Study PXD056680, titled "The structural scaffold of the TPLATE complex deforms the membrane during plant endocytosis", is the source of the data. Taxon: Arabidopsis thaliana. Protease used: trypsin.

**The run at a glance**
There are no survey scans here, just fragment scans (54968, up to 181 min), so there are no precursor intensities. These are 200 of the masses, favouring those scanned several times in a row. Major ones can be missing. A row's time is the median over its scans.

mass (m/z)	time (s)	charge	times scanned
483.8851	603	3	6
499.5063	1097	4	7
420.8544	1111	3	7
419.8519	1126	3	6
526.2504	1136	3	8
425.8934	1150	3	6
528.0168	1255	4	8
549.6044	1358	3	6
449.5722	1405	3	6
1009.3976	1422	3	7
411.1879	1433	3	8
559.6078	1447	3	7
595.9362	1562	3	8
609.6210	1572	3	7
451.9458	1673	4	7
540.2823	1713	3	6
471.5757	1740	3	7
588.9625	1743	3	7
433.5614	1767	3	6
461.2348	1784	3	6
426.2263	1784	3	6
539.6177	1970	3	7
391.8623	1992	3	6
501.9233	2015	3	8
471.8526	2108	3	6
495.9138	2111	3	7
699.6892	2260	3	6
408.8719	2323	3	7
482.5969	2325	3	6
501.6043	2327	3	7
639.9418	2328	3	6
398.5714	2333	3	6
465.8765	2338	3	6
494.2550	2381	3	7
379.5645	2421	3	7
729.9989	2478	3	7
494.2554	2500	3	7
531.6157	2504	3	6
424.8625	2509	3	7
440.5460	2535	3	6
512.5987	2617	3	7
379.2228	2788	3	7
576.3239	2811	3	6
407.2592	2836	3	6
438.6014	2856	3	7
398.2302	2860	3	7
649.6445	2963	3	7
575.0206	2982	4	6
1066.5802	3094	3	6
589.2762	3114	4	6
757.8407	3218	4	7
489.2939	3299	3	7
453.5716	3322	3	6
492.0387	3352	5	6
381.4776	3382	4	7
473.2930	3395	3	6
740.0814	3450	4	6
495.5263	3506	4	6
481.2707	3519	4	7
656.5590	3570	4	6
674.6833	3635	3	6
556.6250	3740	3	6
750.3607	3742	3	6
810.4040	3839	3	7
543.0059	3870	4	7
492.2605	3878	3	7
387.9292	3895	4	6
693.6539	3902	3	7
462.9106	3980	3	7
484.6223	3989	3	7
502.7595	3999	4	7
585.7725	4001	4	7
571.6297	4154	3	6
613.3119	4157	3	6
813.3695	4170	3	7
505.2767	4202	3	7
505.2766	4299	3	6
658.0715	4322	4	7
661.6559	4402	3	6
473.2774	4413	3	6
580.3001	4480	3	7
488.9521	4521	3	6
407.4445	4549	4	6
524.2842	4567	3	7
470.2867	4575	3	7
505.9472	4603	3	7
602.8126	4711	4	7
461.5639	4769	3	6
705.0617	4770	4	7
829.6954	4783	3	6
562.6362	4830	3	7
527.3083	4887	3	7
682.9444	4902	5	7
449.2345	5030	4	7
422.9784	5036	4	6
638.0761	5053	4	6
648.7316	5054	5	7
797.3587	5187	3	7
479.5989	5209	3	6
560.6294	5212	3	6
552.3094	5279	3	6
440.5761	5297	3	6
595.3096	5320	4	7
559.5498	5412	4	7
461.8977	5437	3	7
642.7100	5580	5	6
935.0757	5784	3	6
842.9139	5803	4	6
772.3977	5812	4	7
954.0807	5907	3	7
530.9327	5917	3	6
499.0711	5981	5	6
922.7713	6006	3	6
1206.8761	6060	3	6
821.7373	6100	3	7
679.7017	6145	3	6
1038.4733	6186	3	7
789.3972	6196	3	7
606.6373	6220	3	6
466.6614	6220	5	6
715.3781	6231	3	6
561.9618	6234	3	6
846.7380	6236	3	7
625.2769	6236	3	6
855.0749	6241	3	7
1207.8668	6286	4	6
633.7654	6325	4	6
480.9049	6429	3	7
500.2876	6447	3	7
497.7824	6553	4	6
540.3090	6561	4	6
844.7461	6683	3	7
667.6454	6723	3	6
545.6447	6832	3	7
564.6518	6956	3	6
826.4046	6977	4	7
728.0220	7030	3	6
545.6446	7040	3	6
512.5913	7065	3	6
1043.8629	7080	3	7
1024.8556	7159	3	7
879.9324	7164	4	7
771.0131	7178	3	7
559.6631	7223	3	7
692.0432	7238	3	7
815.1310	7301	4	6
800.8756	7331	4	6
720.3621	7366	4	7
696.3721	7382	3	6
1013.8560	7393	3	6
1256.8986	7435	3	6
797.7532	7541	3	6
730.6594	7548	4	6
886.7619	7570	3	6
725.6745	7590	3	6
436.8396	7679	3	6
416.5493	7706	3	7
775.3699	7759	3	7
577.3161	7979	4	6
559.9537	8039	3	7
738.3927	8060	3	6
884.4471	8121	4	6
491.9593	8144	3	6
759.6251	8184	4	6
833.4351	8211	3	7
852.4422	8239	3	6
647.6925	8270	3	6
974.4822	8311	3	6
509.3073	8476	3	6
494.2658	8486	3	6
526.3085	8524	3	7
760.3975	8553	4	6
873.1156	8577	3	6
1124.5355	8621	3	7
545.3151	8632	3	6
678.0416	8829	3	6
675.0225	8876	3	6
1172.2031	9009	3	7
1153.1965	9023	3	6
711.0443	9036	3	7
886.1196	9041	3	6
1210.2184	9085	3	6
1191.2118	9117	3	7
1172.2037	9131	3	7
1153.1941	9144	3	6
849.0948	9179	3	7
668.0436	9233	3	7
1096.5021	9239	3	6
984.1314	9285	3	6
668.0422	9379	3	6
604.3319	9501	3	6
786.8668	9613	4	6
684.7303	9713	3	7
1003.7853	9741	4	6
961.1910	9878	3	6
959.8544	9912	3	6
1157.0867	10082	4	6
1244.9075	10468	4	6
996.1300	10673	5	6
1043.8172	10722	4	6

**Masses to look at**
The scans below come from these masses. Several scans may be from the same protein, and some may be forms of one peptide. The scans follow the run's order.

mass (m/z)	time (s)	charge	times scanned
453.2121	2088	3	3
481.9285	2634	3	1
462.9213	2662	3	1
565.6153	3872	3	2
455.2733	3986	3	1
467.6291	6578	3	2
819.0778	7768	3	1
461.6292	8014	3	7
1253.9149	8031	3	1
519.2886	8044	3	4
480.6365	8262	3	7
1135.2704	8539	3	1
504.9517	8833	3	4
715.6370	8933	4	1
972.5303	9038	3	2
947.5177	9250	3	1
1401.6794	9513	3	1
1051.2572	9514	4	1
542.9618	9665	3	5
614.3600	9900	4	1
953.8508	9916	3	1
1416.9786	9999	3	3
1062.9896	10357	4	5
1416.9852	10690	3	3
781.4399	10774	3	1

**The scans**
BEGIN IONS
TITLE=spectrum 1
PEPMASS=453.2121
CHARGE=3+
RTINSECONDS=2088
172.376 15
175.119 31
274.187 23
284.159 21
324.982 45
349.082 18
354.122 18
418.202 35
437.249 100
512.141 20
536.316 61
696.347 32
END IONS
First choice: TTVAC[Carbamidomethyl]EC[Carbamidomethyl]VYVR
Probability: 99%
Close rivals: none
From: SH3 domain-containing protein (AXX17_At2g06100, A0A178VS05)
Peak annotations: 175.119 y1 | 274.187 y2 | 437.249 y3 | 536.316 y4 | 696.347 y5 | 284.159 b3-H2O

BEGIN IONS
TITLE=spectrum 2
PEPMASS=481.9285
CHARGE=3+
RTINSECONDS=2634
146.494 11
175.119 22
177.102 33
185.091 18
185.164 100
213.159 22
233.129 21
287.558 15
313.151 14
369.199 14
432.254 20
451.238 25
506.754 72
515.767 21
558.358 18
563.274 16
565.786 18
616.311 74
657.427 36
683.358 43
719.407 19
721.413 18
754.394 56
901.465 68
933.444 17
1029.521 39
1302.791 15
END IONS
First choice: VITTQFASNIH[Carbamidomethyl]R
Probability: 90%
Close rivals: none
From: Ribonuclease J (RNJ, Q84W56)
Peak annotations: 175.119 y1 | 369.199 y2 | 683.358 y5 | 754.394 y6 | 901.465 y7 | 451.238 y7++ | 1029.521 y8 | 565.786 y9++ | 616.311 y10++ | 213.159 b2 | 233.129 y3-NH3++ | 506.754 y8-NH3++ | 185.164 a2

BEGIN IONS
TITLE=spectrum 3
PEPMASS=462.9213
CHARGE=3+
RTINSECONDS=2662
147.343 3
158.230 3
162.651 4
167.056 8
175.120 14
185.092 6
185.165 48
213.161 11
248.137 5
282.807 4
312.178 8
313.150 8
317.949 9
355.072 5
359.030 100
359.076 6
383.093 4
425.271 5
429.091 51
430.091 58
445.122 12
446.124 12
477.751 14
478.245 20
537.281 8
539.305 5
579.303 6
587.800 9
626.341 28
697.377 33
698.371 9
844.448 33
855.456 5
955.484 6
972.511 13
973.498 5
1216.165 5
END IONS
Against scan 2, this peptide measures about 57.02 Da lighter. The peaks in common include scan 2's b2 and y1. Moved by the same mass: that scan's y2 to 312.178, y5 to 626.341, y6 to 697.377, y7 to 844.448, y8 to 972.511.
First choice: VITTQFASNIHR
Probability: 99%
Close rivals: none
From: Ribonuclease J (RNJ, Q84W56)
Peak annotations: 175.120 y1 | 312.178 y2 | 539.305 y4 | 626.341 y5 | 697.377 y6 | 844.448 y7 | 972.511 y8 | 537.281 y9++ | 587.800 y10++ | 213.161 b2 | 955.484 y8-NH3 | 477.751 y8-H2O++ | 478.245 y8-NH3++ | 185.165 a2

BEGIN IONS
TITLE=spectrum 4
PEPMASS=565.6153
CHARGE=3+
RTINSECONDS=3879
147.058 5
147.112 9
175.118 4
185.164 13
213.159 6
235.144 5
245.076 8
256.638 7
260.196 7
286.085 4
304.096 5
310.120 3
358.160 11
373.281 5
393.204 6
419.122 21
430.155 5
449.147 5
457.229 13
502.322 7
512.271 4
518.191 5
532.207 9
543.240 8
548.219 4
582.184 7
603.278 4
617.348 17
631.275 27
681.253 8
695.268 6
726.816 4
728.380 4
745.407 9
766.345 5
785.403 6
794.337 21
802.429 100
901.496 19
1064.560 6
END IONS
First choice: unidentified

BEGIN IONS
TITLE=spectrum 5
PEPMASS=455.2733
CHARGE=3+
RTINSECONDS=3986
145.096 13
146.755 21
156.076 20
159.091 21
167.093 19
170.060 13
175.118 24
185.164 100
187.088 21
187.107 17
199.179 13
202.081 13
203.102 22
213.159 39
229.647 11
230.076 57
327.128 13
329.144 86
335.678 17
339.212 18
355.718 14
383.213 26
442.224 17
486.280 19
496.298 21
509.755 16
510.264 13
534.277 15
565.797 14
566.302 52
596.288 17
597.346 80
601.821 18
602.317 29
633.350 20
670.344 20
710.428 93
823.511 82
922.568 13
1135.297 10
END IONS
First choice: LVNDVLLTLHAR
Probability: 99%
Close rivals: none
From: SH3 domain-containing protein (AXX17_At2g06100, A0A178VS05)
Peak annotations: 175.118 y1 | 383.213 y3 | 496.298 y4 | 597.346 y5 | 710.428 y6 | 355.718 y6++ | 823.511 y7 | 922.568 y8 | 213.159 b2 | 442.224 b4 | 185.164 a2 | 202.081 int ND-CO | 230.076 int ND | 329.144 int VND

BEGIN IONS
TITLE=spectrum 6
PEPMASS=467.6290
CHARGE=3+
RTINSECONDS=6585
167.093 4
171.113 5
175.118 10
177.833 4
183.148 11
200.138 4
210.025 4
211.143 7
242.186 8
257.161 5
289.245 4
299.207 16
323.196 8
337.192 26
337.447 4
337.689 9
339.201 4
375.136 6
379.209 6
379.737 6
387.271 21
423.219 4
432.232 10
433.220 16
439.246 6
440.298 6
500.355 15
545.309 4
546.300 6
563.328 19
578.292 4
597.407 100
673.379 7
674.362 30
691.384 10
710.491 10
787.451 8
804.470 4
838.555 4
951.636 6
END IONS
First choice: QAIHLQIPILVR
Probability: 99%
Close rivals: none
From: hypothetical protein (AT9943_LOCUS18035, A0A7G2F4B1)
Peak annotations: 175.118 y1 | 387.271 y3 | 500.355 y4 | 597.407 y5 | 299.207 y5++ | 710.491 y6 | 838.555 y7 | 951.636 y8 | 563.328 b5 | 691.384 b6 | 804.470 b7 | 257.161 y2-NH3 | 432.232 b4-H2O | 433.220 b4-NH3 | 546.300 b5-NH3 | 673.379 b6-H2O | 674.362 b6-NH3 | 337.192 b6-H2O++ | 787.451 b7-NH3 | 183.148 int IP-CO | 211.143 int IP | 339.201 int QIP | 379.209 int HLQ

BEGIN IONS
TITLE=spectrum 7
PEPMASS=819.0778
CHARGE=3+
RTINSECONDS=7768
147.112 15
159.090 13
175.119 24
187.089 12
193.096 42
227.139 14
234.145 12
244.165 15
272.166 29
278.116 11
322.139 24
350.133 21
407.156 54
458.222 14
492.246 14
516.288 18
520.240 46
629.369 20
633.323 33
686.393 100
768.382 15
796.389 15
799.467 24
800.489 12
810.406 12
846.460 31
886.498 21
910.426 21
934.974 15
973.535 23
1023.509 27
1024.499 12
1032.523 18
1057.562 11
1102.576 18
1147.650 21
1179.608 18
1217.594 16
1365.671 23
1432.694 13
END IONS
First choice: [Carbamidomethyl]-YEGILYNINTDESSIGLQNVR
Probability: 70%
Close rivals: none
From: Protein decapping 5 (DCP5, Q9C658), if the peptide is right
Peak annotations: 175.119 y1 | 516.288 y4 | 629.369 y5 | 686.393 y6 | 799.467 y7 | 886.498 y8 | 973.535 y9 | 1102.576 y10 | 1217.594 y11 | 1432.694 y13 | 350.133 b2 | 407.156 b3 | 520.240 b4 | 633.323 b5 | 796.389 b6 | 910.426 b7 | 1023.509 b8 | 193.096 a1 | 322.139 a2 | 492.246 a4

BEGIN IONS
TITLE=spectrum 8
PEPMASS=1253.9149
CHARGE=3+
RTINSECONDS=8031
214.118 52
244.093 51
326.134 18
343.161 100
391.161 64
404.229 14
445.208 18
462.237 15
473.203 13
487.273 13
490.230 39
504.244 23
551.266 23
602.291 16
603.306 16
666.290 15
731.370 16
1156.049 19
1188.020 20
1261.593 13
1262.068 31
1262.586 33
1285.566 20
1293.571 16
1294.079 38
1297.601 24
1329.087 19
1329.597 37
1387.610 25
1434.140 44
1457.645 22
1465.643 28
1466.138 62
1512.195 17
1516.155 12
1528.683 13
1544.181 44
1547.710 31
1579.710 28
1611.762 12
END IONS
First choice: VNEFIAGVGTDAPDVEEENVFSRPSVGYDDM[Oxidation]WAK
Probability: 90%
Close rivals: none
From: SH3 domain-containing protein (AXX17_At2g06100, A0A178VS05)
Peak annotations: 404.229 y3 | 551.266 y4 | 666.290 y5 | 391.161 y6++ | 1293.571 y22++ | 1329.087 y23++ | 1465.643 y26++ | 214.118 b2 | 343.161 b3 | 490.230 b4 | 603.306 b5 | 731.370 b7 | 1547.710 b29++ | 602.291 y5-CH4SO | 326.134 b3-NH3 | 473.203 b4-NH3 | 462.237 a4 | 244.093 int NE | 504.244 int NEFI | 1294.079 y22++ M+1 | 1329.597 y23++ M+1 | 1466.138 y26++ M+1

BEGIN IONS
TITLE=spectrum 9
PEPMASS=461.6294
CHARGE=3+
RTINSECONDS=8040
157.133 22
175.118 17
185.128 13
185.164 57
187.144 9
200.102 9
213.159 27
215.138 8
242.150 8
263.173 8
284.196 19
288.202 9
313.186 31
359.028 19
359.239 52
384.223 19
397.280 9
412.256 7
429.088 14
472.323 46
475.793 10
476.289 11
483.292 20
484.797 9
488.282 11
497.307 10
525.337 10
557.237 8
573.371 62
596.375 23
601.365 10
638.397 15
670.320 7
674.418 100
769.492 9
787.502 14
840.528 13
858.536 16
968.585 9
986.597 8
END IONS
First choice: IVAIQALTTIAIR
Probability: 99%
Close rivals: none
From: SH3 domain-containing protein (AXX17_At2g06100, A0A178VS05)
Peak annotations: 175.118 y1 | 288.202 y2 | 359.239 y3 | 472.323 y4 | 573.371 y5 | 674.418 y6 | 787.502 y7 | 858.536 y8 | 986.597 y9 | 213.159 b2 | 284.196 b3 | 397.280 b4 | 525.337 b5 | 596.375 b6 | 769.492 y7-H2O | 840.528 y8-H2O | 968.585 y9-H2O | 484.797 y9-H2O++ | 185.164 a2 | 157.133 int AI-CO | 185.128 int AI | 187.144 int LT-CO | 200.102 int QA | 215.138 int LT | 242.150 int IQ | 313.186 int AIQ | 384.223 int AIQA | 412.256 int VAIQ

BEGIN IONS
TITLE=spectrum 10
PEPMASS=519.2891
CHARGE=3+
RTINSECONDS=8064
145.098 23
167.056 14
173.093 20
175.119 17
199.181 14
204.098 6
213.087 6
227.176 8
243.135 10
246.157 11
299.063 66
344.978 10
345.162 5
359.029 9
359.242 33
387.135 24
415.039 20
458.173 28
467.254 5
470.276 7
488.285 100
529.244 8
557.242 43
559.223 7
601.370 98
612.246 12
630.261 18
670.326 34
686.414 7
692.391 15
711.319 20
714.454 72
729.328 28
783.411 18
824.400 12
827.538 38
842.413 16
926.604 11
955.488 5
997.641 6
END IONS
First choice: not identified

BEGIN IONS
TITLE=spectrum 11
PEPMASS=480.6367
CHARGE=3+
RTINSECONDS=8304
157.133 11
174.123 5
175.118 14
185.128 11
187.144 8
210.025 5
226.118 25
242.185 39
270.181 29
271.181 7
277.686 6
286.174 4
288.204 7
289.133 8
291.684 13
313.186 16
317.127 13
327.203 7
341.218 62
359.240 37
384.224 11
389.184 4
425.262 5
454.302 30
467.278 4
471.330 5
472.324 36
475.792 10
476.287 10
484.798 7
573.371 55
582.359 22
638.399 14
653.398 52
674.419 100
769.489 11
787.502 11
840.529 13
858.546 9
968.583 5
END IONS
Relative to scan 9, this peptide measures about 57.02 Da heavier. Recurring here: that scan's y1, y2, y3, y4, y5, y6, y7 and y8. Moved by the same mass: that scan's b2 to 270.181, b3 to 341.218, b4 to 454.302, b5 to 582.359, b6 to 653.398.
First choice: [Carbamidomethyl]-IVAIQALTTIAIR
Probability: 75%
Close rivals: none
From: SH3 domain-containing protein (AXX17_At2g06100, A0A178VS05), if the peptide is right
Peak annotations: 175.118 y1 | 288.204 y2 | 359.240 y3 | 472.324 y4 | 573.371 y5 | 674.419 y6 | 787.502 y7 | 858.546 y8 | 270.181 b2 | 341.218 b3 | 454.302 b4 | 582.359 b5 | 653.398 b6 | 968.583 b9 | 769.489 y7-H2O | 840.529 y8-H2O | 484.798 y9-H2O++ | 242.185 a2 | 157.133 int AI-CO | 185.128 int AI | 286.174 int ALT | 313.186 int AIQ | 384.224 int AIQA

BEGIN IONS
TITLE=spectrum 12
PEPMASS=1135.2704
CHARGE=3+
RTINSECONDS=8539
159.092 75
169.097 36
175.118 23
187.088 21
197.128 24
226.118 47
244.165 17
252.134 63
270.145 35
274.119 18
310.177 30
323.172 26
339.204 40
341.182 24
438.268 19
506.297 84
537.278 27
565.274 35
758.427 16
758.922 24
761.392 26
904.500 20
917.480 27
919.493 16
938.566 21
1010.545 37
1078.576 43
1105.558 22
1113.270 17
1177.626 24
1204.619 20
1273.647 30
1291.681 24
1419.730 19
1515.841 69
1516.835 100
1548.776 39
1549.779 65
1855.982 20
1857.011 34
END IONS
First choice: IDQAHPVGVTSVSWAPATAPGALVSSGLLDPVYK
Probability: 90%
Close rivals: none
From: Protein transport protein SEC13 homolog B (SEC13B, O64740)
Peak annotations: 310.177 y2 | 506.297 y4 | 904.500 y8 | 1078.576 y10 | 1177.626 y11 | 1515.841 y15 | 758.427 y15++ | 1855.982 y19 | 565.274 b5 | 761.392 b7 | 917.480 b9 | 1105.558 b11 | 1204.619 b12 | 1291.681 b13 | 1548.776 b15 | 919.493 y19-H2O++ | 1273.647 b13-H2O | 537.278 a5 | 169.097 int AP | 197.128 int PV | 226.118 int APG | 252.134 int PAT-H2O | 270.145 int PAT | 274.119 int SW | 339.204 int PGAL | 341.182 int APAT | 438.268 int PGALV | 159.092 W immonium | 758.922 y15++ M+1 | 1516.835 y15 M+1 | 1549.779 b15 M+1

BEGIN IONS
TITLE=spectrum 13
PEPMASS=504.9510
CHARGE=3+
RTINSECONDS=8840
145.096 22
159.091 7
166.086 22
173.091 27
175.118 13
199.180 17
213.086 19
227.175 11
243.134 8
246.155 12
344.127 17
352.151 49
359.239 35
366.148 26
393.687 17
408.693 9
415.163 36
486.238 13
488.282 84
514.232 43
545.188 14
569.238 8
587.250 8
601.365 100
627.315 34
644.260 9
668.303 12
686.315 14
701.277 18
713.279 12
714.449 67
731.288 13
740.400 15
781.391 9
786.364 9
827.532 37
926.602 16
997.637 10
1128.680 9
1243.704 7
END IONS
First choice: ATPDMAVILLEIAR
Probability: 90%
Close rivals: none
From: SH3 domain-containing protein (AXX17_At2g06100, A0A178VS05)
Peak annotations: 175.118 y1 | 246.155 y2 | 359.239 y3 | 488.282 y4 | 601.365 y5 | 714.449 y6 | 827.532 y7 | 926.602 y8 | 997.637 y9 | 1128.680 y10 | 1243.704 y11 | 173.091 b2 | 587.250 b6 | 686.315 b7 | 569.238 b6-H2O | 668.303 b7-H2O | 781.391 b8-H2O | 145.096 a2 | 199.180 int IL-CO | 213.086 int PD | 227.175 int IL | 243.134 int LE | 344.127 int PDM | 415.163 int PDMA | 514.232 int PDMAV | 627.315 int PDMAVI

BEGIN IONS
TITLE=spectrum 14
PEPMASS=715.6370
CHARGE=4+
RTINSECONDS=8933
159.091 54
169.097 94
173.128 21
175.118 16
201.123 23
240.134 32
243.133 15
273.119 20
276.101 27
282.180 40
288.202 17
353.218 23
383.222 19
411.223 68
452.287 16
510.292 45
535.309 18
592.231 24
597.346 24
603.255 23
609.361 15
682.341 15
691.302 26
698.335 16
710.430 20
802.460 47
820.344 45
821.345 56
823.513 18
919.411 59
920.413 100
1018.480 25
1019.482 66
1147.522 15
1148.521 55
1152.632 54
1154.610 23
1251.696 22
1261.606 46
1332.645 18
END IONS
Compared with scan 5, the neutral mass is about 1495.72 Da heavier. Shared peaks include scan 5's y1, y5, y6 and y7.
First choice: SIIASELSDPGWPAALVN[Deamidated]DVLLTLHAR
Probability: 85%
Close rivals: none
From: SH3 domain-containing protein (AXX17_At2g06100, A0A178VS05)
Peak annotations: 175.118 y1 | 597.346 y5 | 710.430 y6 | 823.513 y7 | 1152.632 y10 | 1251.696 y11 | 802.460 y15++ | 535.309 y15+++ | 201.123 b2 | 173.128 a2 | 240.134 int PAA | 353.218 int PAAL | 452.287 int PAALV | 159.091 W immonium

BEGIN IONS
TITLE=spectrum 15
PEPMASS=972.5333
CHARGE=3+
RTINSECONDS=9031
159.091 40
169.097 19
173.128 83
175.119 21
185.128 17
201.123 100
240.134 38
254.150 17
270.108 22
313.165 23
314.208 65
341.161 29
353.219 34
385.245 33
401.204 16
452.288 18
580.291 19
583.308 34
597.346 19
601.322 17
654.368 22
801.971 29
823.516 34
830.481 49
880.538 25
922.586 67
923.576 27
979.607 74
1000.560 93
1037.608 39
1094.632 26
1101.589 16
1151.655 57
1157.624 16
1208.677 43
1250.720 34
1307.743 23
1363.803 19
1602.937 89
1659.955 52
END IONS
First choice: SIIASELSDPGWPAALVNDVLLTLH[Carbamidomethyl]AR
Probability: 30%
Close rivals: SIIASELSDPGWPAALVND[Carbamidomethyl]VLLTLHAR (10%)
From: SH3 domain-containing protein (AXX17_At2g06100, A0A178VS05), if the peptide is right
Peak annotations, assuming the first: 175.119 y1 | 654.368 y5 | 880.538 y7 | 979.607 y8 | 1094.632 y9 | 1208.677 y10 | 1307.743 y11 | 1659.955 y15 | 830.481 y15++ | 1000.560 y18++ | 1101.589 y20++ | 201.123 b2 | 314.208 b3 | 385.245 b4 | 601.322 b6 | 583.308 b6-H2O | 173.128 a2 | 169.097 int PA | 185.128 int IA | 240.134 int PAA | 270.108 int DPG | 341.161 int PGW | 353.219 int PAAL | 401.204 int IASE | 452.288 int PAALV | 580.291 int PGWPAA | 159.091 W immonium

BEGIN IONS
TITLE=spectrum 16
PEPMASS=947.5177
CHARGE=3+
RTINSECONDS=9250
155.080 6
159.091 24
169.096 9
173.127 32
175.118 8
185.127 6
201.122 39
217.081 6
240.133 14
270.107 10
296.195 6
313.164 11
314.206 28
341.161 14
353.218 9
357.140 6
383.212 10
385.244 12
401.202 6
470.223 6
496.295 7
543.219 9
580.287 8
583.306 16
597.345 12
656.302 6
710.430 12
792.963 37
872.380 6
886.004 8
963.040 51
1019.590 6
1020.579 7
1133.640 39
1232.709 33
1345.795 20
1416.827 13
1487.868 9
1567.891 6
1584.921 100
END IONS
Relative to scan 14, this peptide measures about 18.99 Da lighter. Recurring here: scan 14's b2, y1, y5 and y6. Shifted by that mass, divided by the ion's charge: scan 14's y10 to 1133.640, y11 to 1232.709, y15++ to 792.963.
First choice: SIIASELSDPGWPAALVND[Dehydrated]VLLTLHAR
Probability: 85%
Close rivals: none
From: SH3 domain-containing protein (AXX17_At2g06100, A0A178VS05)
Peak annotations: 175.118 y1 | 383.212 y3 | 496.295 y4 | 597.345 y5 | 710.430 y6 | 1019.590 y9 | 1133.640 y10 | 1232.709 y11 | 1345.795 y12 | 1416.827 y13 | 1487.868 y14 | 1584.921 y15 | 792.963 y15++ | 886.004 y16++ | 963.040 y18++ | 201.122 b2 | 314.206 b3 | 385.244 b4 | 1567.891 y15-NH3 | 296.195 b3-H2O | 583.306 b6-H2O | 173.127 a2 | 155.080 int PG | 169.096 int PA | 185.127 int IA | 217.081 int SE | 240.133 int PAA | 270.107 int DPG | 341.161 int PGW | 353.218 int PAAL | 357.140 int SDPG | 401.202 int IASE | 580.287 int PGWPAA | 159.091 W immonium

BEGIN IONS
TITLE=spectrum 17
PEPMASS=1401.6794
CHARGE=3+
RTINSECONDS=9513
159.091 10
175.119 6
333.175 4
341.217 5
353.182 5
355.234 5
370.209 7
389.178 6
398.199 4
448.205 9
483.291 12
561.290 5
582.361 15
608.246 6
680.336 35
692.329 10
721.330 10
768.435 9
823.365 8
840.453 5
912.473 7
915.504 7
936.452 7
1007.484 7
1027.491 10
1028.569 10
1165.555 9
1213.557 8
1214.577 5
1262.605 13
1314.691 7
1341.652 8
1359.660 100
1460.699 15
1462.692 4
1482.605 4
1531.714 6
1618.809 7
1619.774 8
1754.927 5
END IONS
First choice: LVQAAVWFLGENANYAASEYAWESATPPGTALMMLDADK selected as M+1
Probability: 80%
Close rivals: none
From: SH3 domain-containing protein (AXX17_At2g06100, A0A178VS05), if the peptide is right
Peak annotations: 333.175 y3 | 448.205 y4 | 561.290 y5 | 692.329 y6 | 823.365 y7 | 936.452 y8 | 1007.484 y9 | 1165.555 y11 | 1262.605 y12 | 1359.660 y13 | 680.336 y13++ | 1460.699 y14 | 341.217 b3 | 483.291 b5 | 582.361 b6 | 768.435 b7 | 915.504 b8 | 1341.652 y13-H2O | 353.182 int TPPG | 370.209 int VQAA | 159.091 W immonium

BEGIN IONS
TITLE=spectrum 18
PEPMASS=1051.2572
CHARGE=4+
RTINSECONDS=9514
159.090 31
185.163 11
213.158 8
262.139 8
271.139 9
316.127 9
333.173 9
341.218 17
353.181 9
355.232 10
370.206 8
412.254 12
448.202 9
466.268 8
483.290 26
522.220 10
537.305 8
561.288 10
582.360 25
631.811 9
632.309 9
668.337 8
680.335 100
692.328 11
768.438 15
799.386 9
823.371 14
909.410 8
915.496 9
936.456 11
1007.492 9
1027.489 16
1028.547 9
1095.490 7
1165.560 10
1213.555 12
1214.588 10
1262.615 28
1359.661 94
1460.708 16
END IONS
First choice: LVQAAVWFLGENANYAASEYAWESATPPGTALMMLDADK
Probability: 99%
Close rivals: none
From: SH3 domain-containing protein (AXX17_At2g06100, A0A178VS05)
Peak annotations: 262.139 y2 | 333.173 y3 | 448.202 y4 | 561.288 y5 | 692.328 y6 | 823.371 y7 | 936.456 y8 | 1007.492 y9 | 1165.560 y11 | 1262.615 y12 | 631.811 y12++ | 1359.661 y13 | 680.335 y13++ | 1460.708 y14 | 213.158 b2 | 341.218 b3 | 412.254 b4 | 483.290 b5 | 582.360 b6 | 768.438 b7 | 915.496 b8 | 466.268 b5-NH3 | 185.163 a2 | 271.139 int QAA | 316.127 int WE | 353.181 int TPPG | 370.206 int VQAA | 537.305 int PPGTAL | 159.090 W immonium | 632.309 y12++ M+1

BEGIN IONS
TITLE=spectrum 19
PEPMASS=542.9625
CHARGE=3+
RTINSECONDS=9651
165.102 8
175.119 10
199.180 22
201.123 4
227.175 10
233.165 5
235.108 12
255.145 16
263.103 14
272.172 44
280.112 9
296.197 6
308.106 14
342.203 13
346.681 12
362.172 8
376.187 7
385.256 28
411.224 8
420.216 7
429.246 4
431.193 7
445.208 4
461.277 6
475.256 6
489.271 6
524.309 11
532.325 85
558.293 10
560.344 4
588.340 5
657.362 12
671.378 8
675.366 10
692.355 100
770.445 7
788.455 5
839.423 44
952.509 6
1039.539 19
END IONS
First choice: LLDFVSLFC[Carbamidomethyl]FIPR
Probability: 99%
Close rivals: none
From: SH3 domain-containing protein (AXX17_At2g06100, A0A178VS05)
Peak annotations: 175.119 y1 | 272.172 y2 | 385.256 y3 | 532.325 y4 | 692.355 y5 | 346.681 y5++ | 839.423 y6 | 420.216 y6++ | 952.509 y7 | 1039.539 y8 | 227.175 b2 | 342.203 b3 | 489.271 b4 | 588.340 b5 | 675.366 b6 | 788.455 b7 | 255.145 y2-NH3 | 657.362 b6-H2O | 770.445 b7-H2O | 199.180 a2 | 461.277 a4 | 560.344 a5 | 201.123 int SL | 235.108 int DF-CO | 263.103 int DF | 280.112 int FC[Carbamidomethyl]-CO | 308.106 int FC[Carbamidomethyl] | 362.172 int DFV | 376.187 int LDF | 475.256 int LDFV

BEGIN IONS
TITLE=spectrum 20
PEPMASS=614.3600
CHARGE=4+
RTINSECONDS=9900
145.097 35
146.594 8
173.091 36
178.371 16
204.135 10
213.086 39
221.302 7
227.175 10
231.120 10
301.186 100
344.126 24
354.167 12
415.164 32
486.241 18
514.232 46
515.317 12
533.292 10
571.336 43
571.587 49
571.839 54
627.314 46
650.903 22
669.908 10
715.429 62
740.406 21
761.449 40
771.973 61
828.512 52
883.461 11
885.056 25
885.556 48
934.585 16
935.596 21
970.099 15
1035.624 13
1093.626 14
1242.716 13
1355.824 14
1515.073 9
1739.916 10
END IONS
First choice: ATPDMAVILLEIARIFATKVPGK
Probability: 99%
Close rivals: none
From: SH3 domain-containing protein (AXX17_At2g06100, A0A178VS05)
Peak annotations: 204.135 y2 | 301.186 y3 | 650.903 y12++ | 715.429 y13++ | 771.973 y14++ | 828.512 y15++ | 885.056 y16++ | 934.585 y17++ | 970.099 y18++ | 1035.624 y19++ | 761.449 y21+++ | 571.336 y21++++ | 173.091 b2 | 145.097 a2 | 213.086 int PD | 227.175 int IL | 344.126 int PDM | 415.164 int PDMA | 514.232 int PDMAV | 627.314 int PDMAVI | 571.587 y21++++ M+1 | 571.839 y21++++ M+2 | 885.556 y16++ M+1

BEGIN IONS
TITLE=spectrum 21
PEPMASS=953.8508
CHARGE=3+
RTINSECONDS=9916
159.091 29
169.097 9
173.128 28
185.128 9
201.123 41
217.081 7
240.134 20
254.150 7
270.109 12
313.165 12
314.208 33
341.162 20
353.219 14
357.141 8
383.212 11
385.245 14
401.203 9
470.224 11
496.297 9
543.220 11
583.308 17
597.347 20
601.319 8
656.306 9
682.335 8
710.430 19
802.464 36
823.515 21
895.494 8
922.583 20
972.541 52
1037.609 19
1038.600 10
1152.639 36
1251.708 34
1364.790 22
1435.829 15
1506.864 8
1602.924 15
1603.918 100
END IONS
The same neutral mass as scan 14, at another charge, but 16 min later. The peaks in common include scan 14's b2, y5, y6, y7, y10, y11 and y15++.
First choice: SIIASELSDPGWPAALVN[Deamidated]DVLLTLHAR
Probability: 98%
Close rivals: none
From: SH3 domain-containing protein (AXX17_At2g06100, A0A178VS05)
Peak annotations: 383.212 y3 | 496.297 y4 | 597.347 y5 | 710.430 y6 | 823.515 y7 | 922.583 y8 | 1037.609 y9 | 1152.639 y10 | 1251.708 y11 | 1364.790 y12 | 1435.829 y13 | 1506.864 y14 | 1603.918 y15 | 802.464 y15++ | 895.494 y16++ | 972.541 y18++ | 201.123 b2 | 314.208 b3 | 385.245 b4 | 601.319 b6 | 583.308 b6-H2O | 173.128 a2 | 169.097 int PA | 185.128 int IA | 217.081 int SE | 240.134 int PAA | 270.109 int DPG | 341.162 int PGW | 353.219 int PAAL | 357.141 int SDPG | 401.203 int IASE | 159.091 W immonium

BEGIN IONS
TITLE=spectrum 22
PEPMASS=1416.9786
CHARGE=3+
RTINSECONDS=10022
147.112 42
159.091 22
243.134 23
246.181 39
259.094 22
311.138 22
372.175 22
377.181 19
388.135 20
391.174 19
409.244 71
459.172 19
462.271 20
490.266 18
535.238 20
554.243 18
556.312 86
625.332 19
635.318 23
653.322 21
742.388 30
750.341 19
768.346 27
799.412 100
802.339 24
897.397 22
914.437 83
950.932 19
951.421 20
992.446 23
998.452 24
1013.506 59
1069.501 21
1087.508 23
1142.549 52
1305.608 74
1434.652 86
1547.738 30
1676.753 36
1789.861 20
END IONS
First choice: FGTALYDFTAGGDDELNLTAEEELEIEYEVDGWFYVK
Probability: 99%
Close rivals: none
From: SH3 domain-containing protein (AXX17_At2g06100, A0A178VS05)
Peak annotations: 147.112 y1 | 246.181 y2 | 409.244 y3 | 556.312 y4 | 742.388 y5 | 799.412 y6 | 914.437 y7 | 1013.506 y8 | 1142.549 y9 | 1305.608 y10 | 1434.652 y11 | 1547.738 y12 | 1789.861 y14 | 377.181 b4 | 490.266 b5 | 653.322 b6 | 1087.508 b10 | 635.318 b6-H2O | 750.341 b7-H2O | 998.452 b9-H2O | 1069.501 b10-H2O | 462.271 a5 | 625.332 a6 | 243.134 int EL | 259.094 int EE | 311.138 int FY | 372.175 int EEL | 388.135 int EEE | 391.174 int GWF | 459.172 int AEEE | 535.238 int EIEY | 159.091 W immonium

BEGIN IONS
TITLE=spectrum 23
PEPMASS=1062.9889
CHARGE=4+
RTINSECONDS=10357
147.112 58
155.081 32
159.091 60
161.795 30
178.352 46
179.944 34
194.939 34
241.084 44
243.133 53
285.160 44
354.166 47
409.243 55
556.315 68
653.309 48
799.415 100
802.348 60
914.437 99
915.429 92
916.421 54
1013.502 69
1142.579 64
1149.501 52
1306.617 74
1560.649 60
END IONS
Same neutral mass as scan 22, at another charge, but 6 min later. Recurring here: that scan's y1, y3, y4, y6, y7 and y8.
First choice: FGTALYDFTAGGDDELNLTAEEELEIEYEVDGWFYVK
Probability: 90%
Close rivals: none
From: SH3 domain-containing protein (AXX17_At2g06100, A0A178VS05)
Peak annotations: 147.112 y1 | 409.243 y3 | 556.315 y4 | 799.415 y6 | 914.437 y7 | 1013.502 y8 | 653.309 y10++ | 915.429 b8 | 1560.649 b15 | 243.133 int EL | 159.091 W immonium

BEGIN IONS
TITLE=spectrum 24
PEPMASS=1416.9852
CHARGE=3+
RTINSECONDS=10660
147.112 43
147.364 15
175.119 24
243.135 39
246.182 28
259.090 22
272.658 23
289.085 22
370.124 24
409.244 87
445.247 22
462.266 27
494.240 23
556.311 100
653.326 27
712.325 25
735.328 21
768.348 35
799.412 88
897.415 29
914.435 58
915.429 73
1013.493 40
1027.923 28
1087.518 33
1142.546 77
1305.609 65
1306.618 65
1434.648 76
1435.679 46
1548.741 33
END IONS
Same neutral mass as scan 23, in a different charge state, but 5 min later. The peaks in common include scan 23's b8, y1, y3, y4, y6, y7 and y8.
First choice: FGTALYDFTAGGDDELNLTAEEELEIEYEVDGWFYVK
Probability: 90%
Close rivals: none
From: SH3 domain-containing protein (AXX17_At2g06100, A0A178VS05)
Peak annotations: 147.112 y1 | 246.182 y2 | 409.244 y3 | 556.311 y4 | 799.412 y6 | 914.435 y7 | 1013.493 y8 | 1142.546 y9 | 1305.609 y10 | 1434.648 y11 | 653.326 b6 | 768.348 b7 | 915.429 b8 | 1087.518 b10 | 897.415 b8-H2O | 243.135 int EL | 259.090 int EE | 1306.618 y10 M+1

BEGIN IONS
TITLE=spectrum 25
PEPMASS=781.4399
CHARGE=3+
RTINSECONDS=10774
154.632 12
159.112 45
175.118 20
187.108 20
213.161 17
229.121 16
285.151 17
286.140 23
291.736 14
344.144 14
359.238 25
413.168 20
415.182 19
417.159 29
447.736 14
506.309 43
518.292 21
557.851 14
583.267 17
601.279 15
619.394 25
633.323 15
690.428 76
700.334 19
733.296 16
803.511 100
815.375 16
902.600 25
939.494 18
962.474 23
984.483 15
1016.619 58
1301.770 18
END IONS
First choice: SVDDLAVDILDAVNVLALFIAR
Probability: 99%
Close rivals: none
From: MA3 DOMAIN-CONTAINING TRANSLATION REGULATORY FACTOR 1 (MRF1, Q94BR1)
Peak annotations: 175.118 y1 | 359.238 y3 | 506.309 y4 | 619.394 y5 | 690.428 y6 | 803.511 y7 | 1016.619 y9 | 1301.770 y12 | 187.108 b2 | 417.159 b4 | 601.279 b6 | 815.375 b8 | 583.267 b6-H2O | 159.112 a2 | 213.161 int VL | 286.140 int AVD | 344.144 int DDL | 415.182 int DDLA

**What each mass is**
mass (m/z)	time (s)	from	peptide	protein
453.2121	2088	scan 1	TTVAC[Carbamidomethyl]EC[Carbamidomethyl]VYVR	SH3 domain-containing protein (A0A178VS05)
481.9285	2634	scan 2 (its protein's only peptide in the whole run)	VITTQFASNIH[Carbamidomethyl]R	RNJ (rests on one peptide)
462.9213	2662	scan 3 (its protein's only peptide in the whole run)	VITTQFASNIHR	RNJ (rests on one peptide)
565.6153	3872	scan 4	unlabelled	-
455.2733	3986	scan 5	LVNDVLLTLHAR	SH3 domain-containing protein (A0A178VS05)
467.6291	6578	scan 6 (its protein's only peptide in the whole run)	QAIHLQIPILVR	hypothetical protein (A0A7G2F4B1) (rests on one peptide)
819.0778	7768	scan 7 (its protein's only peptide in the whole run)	[Carbamidomethyl]-YEGILYNINTDESSIGLQNVR (uncertain)	DCP5, if the peptide is right (rests on one peptide)
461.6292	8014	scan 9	IVAIQALTTIAIR	SH3 domain-containing protein (A0A178VS05)
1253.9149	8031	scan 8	VNEFIAGVGTDAPDVEEENVFSRPSVGYDDM[Oxidation]WAK	SH3 domain-containing protein (A0A178VS05)
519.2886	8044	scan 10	unlabelled	-
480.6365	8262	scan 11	[Carbamidomethyl]-IVAIQALTTIAIR (uncertain)	SH3 domain-containing protein (A0A178VS05), if the peptide is right
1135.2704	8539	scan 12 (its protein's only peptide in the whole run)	IDQAHPVGVTSVSWAPATAPGALVSSGLLDPVYK	SEC13B (rests on one peptide)
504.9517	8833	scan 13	ATPDMAVILLEIAR	SH3 domain-containing protein (A0A178VS05)
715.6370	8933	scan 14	SIIASELSDPGWPAALVN[Deamidated]DVLLTLHAR	SH3 domain-containing protein (A0A178VS05)
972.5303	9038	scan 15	SIIASELSDPGWPAALVNDVLLTLH[Carbamidomethyl]AR (only a guess)	SH3 domain-containing protein (A0A178VS05), if the peptide is right
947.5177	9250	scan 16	SIIASELSDPGWPAALVND[Dehydrated]VLLTLHAR	SH3 domain-containing protein (A0A178VS05)
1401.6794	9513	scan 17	LVQAAVWFLGENANYAASEYAWESATPPGTALMMLDADK selected as M+1 (uncertain)	SH3 domain-containing protein (A0A178VS05), if the peptide is right
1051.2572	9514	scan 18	LVQAAVWFLGENANYAASEYAWESATPPGTALMMLDADK	SH3 domain-containing protein (A0A178VS05)
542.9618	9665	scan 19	LLDFVSLFC[Carbamidomethyl]FIPR	SH3 domain-containing protein (A0A178VS05)
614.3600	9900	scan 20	ATPDMAVILLEIARIFATKVPGK	SH3 domain-containing protein (A0A178VS05)
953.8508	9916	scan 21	SIIASELSDPGWPAALVN[Deamidated]DVLLTLHAR	SH3 domain-containing protein (A0A178VS05)
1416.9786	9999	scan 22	FGTALYDFTAGGDDELNLTAEEELEIEYEVDGWFYVK	SH3 domain-containing protein (A0A178VS05)
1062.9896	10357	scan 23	FGTALYDFTAGGDDELNLTAEEELEIEYEVDGWFYVK	SH3 domain-containing protein (A0A178VS05)
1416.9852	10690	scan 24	FGTALYDFTAGGDDELNLTAEEELEIEYEVDGWFYVK	SH3 domain-containing protein (A0A178VS05)
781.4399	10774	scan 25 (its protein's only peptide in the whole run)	SVDDLAVDILDAVNVLALFIAR	MRF1 (rests on one peptide)

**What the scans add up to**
- Scans 1, 5, 8, 9, 13, 14, 16, 18, 19, 20, 21, 22, 23 and 24: 10 peptides of SH3 domain-containing protein (AXX17_At2g06100, A0A178VS05). These scans cover residues 565-575, 597-623, 626-648, 714-752, 784-796, 889-901, 988-1021 and 1138-1174 of its 1196 residues. Scans 11, 15 and 17 may belong here too.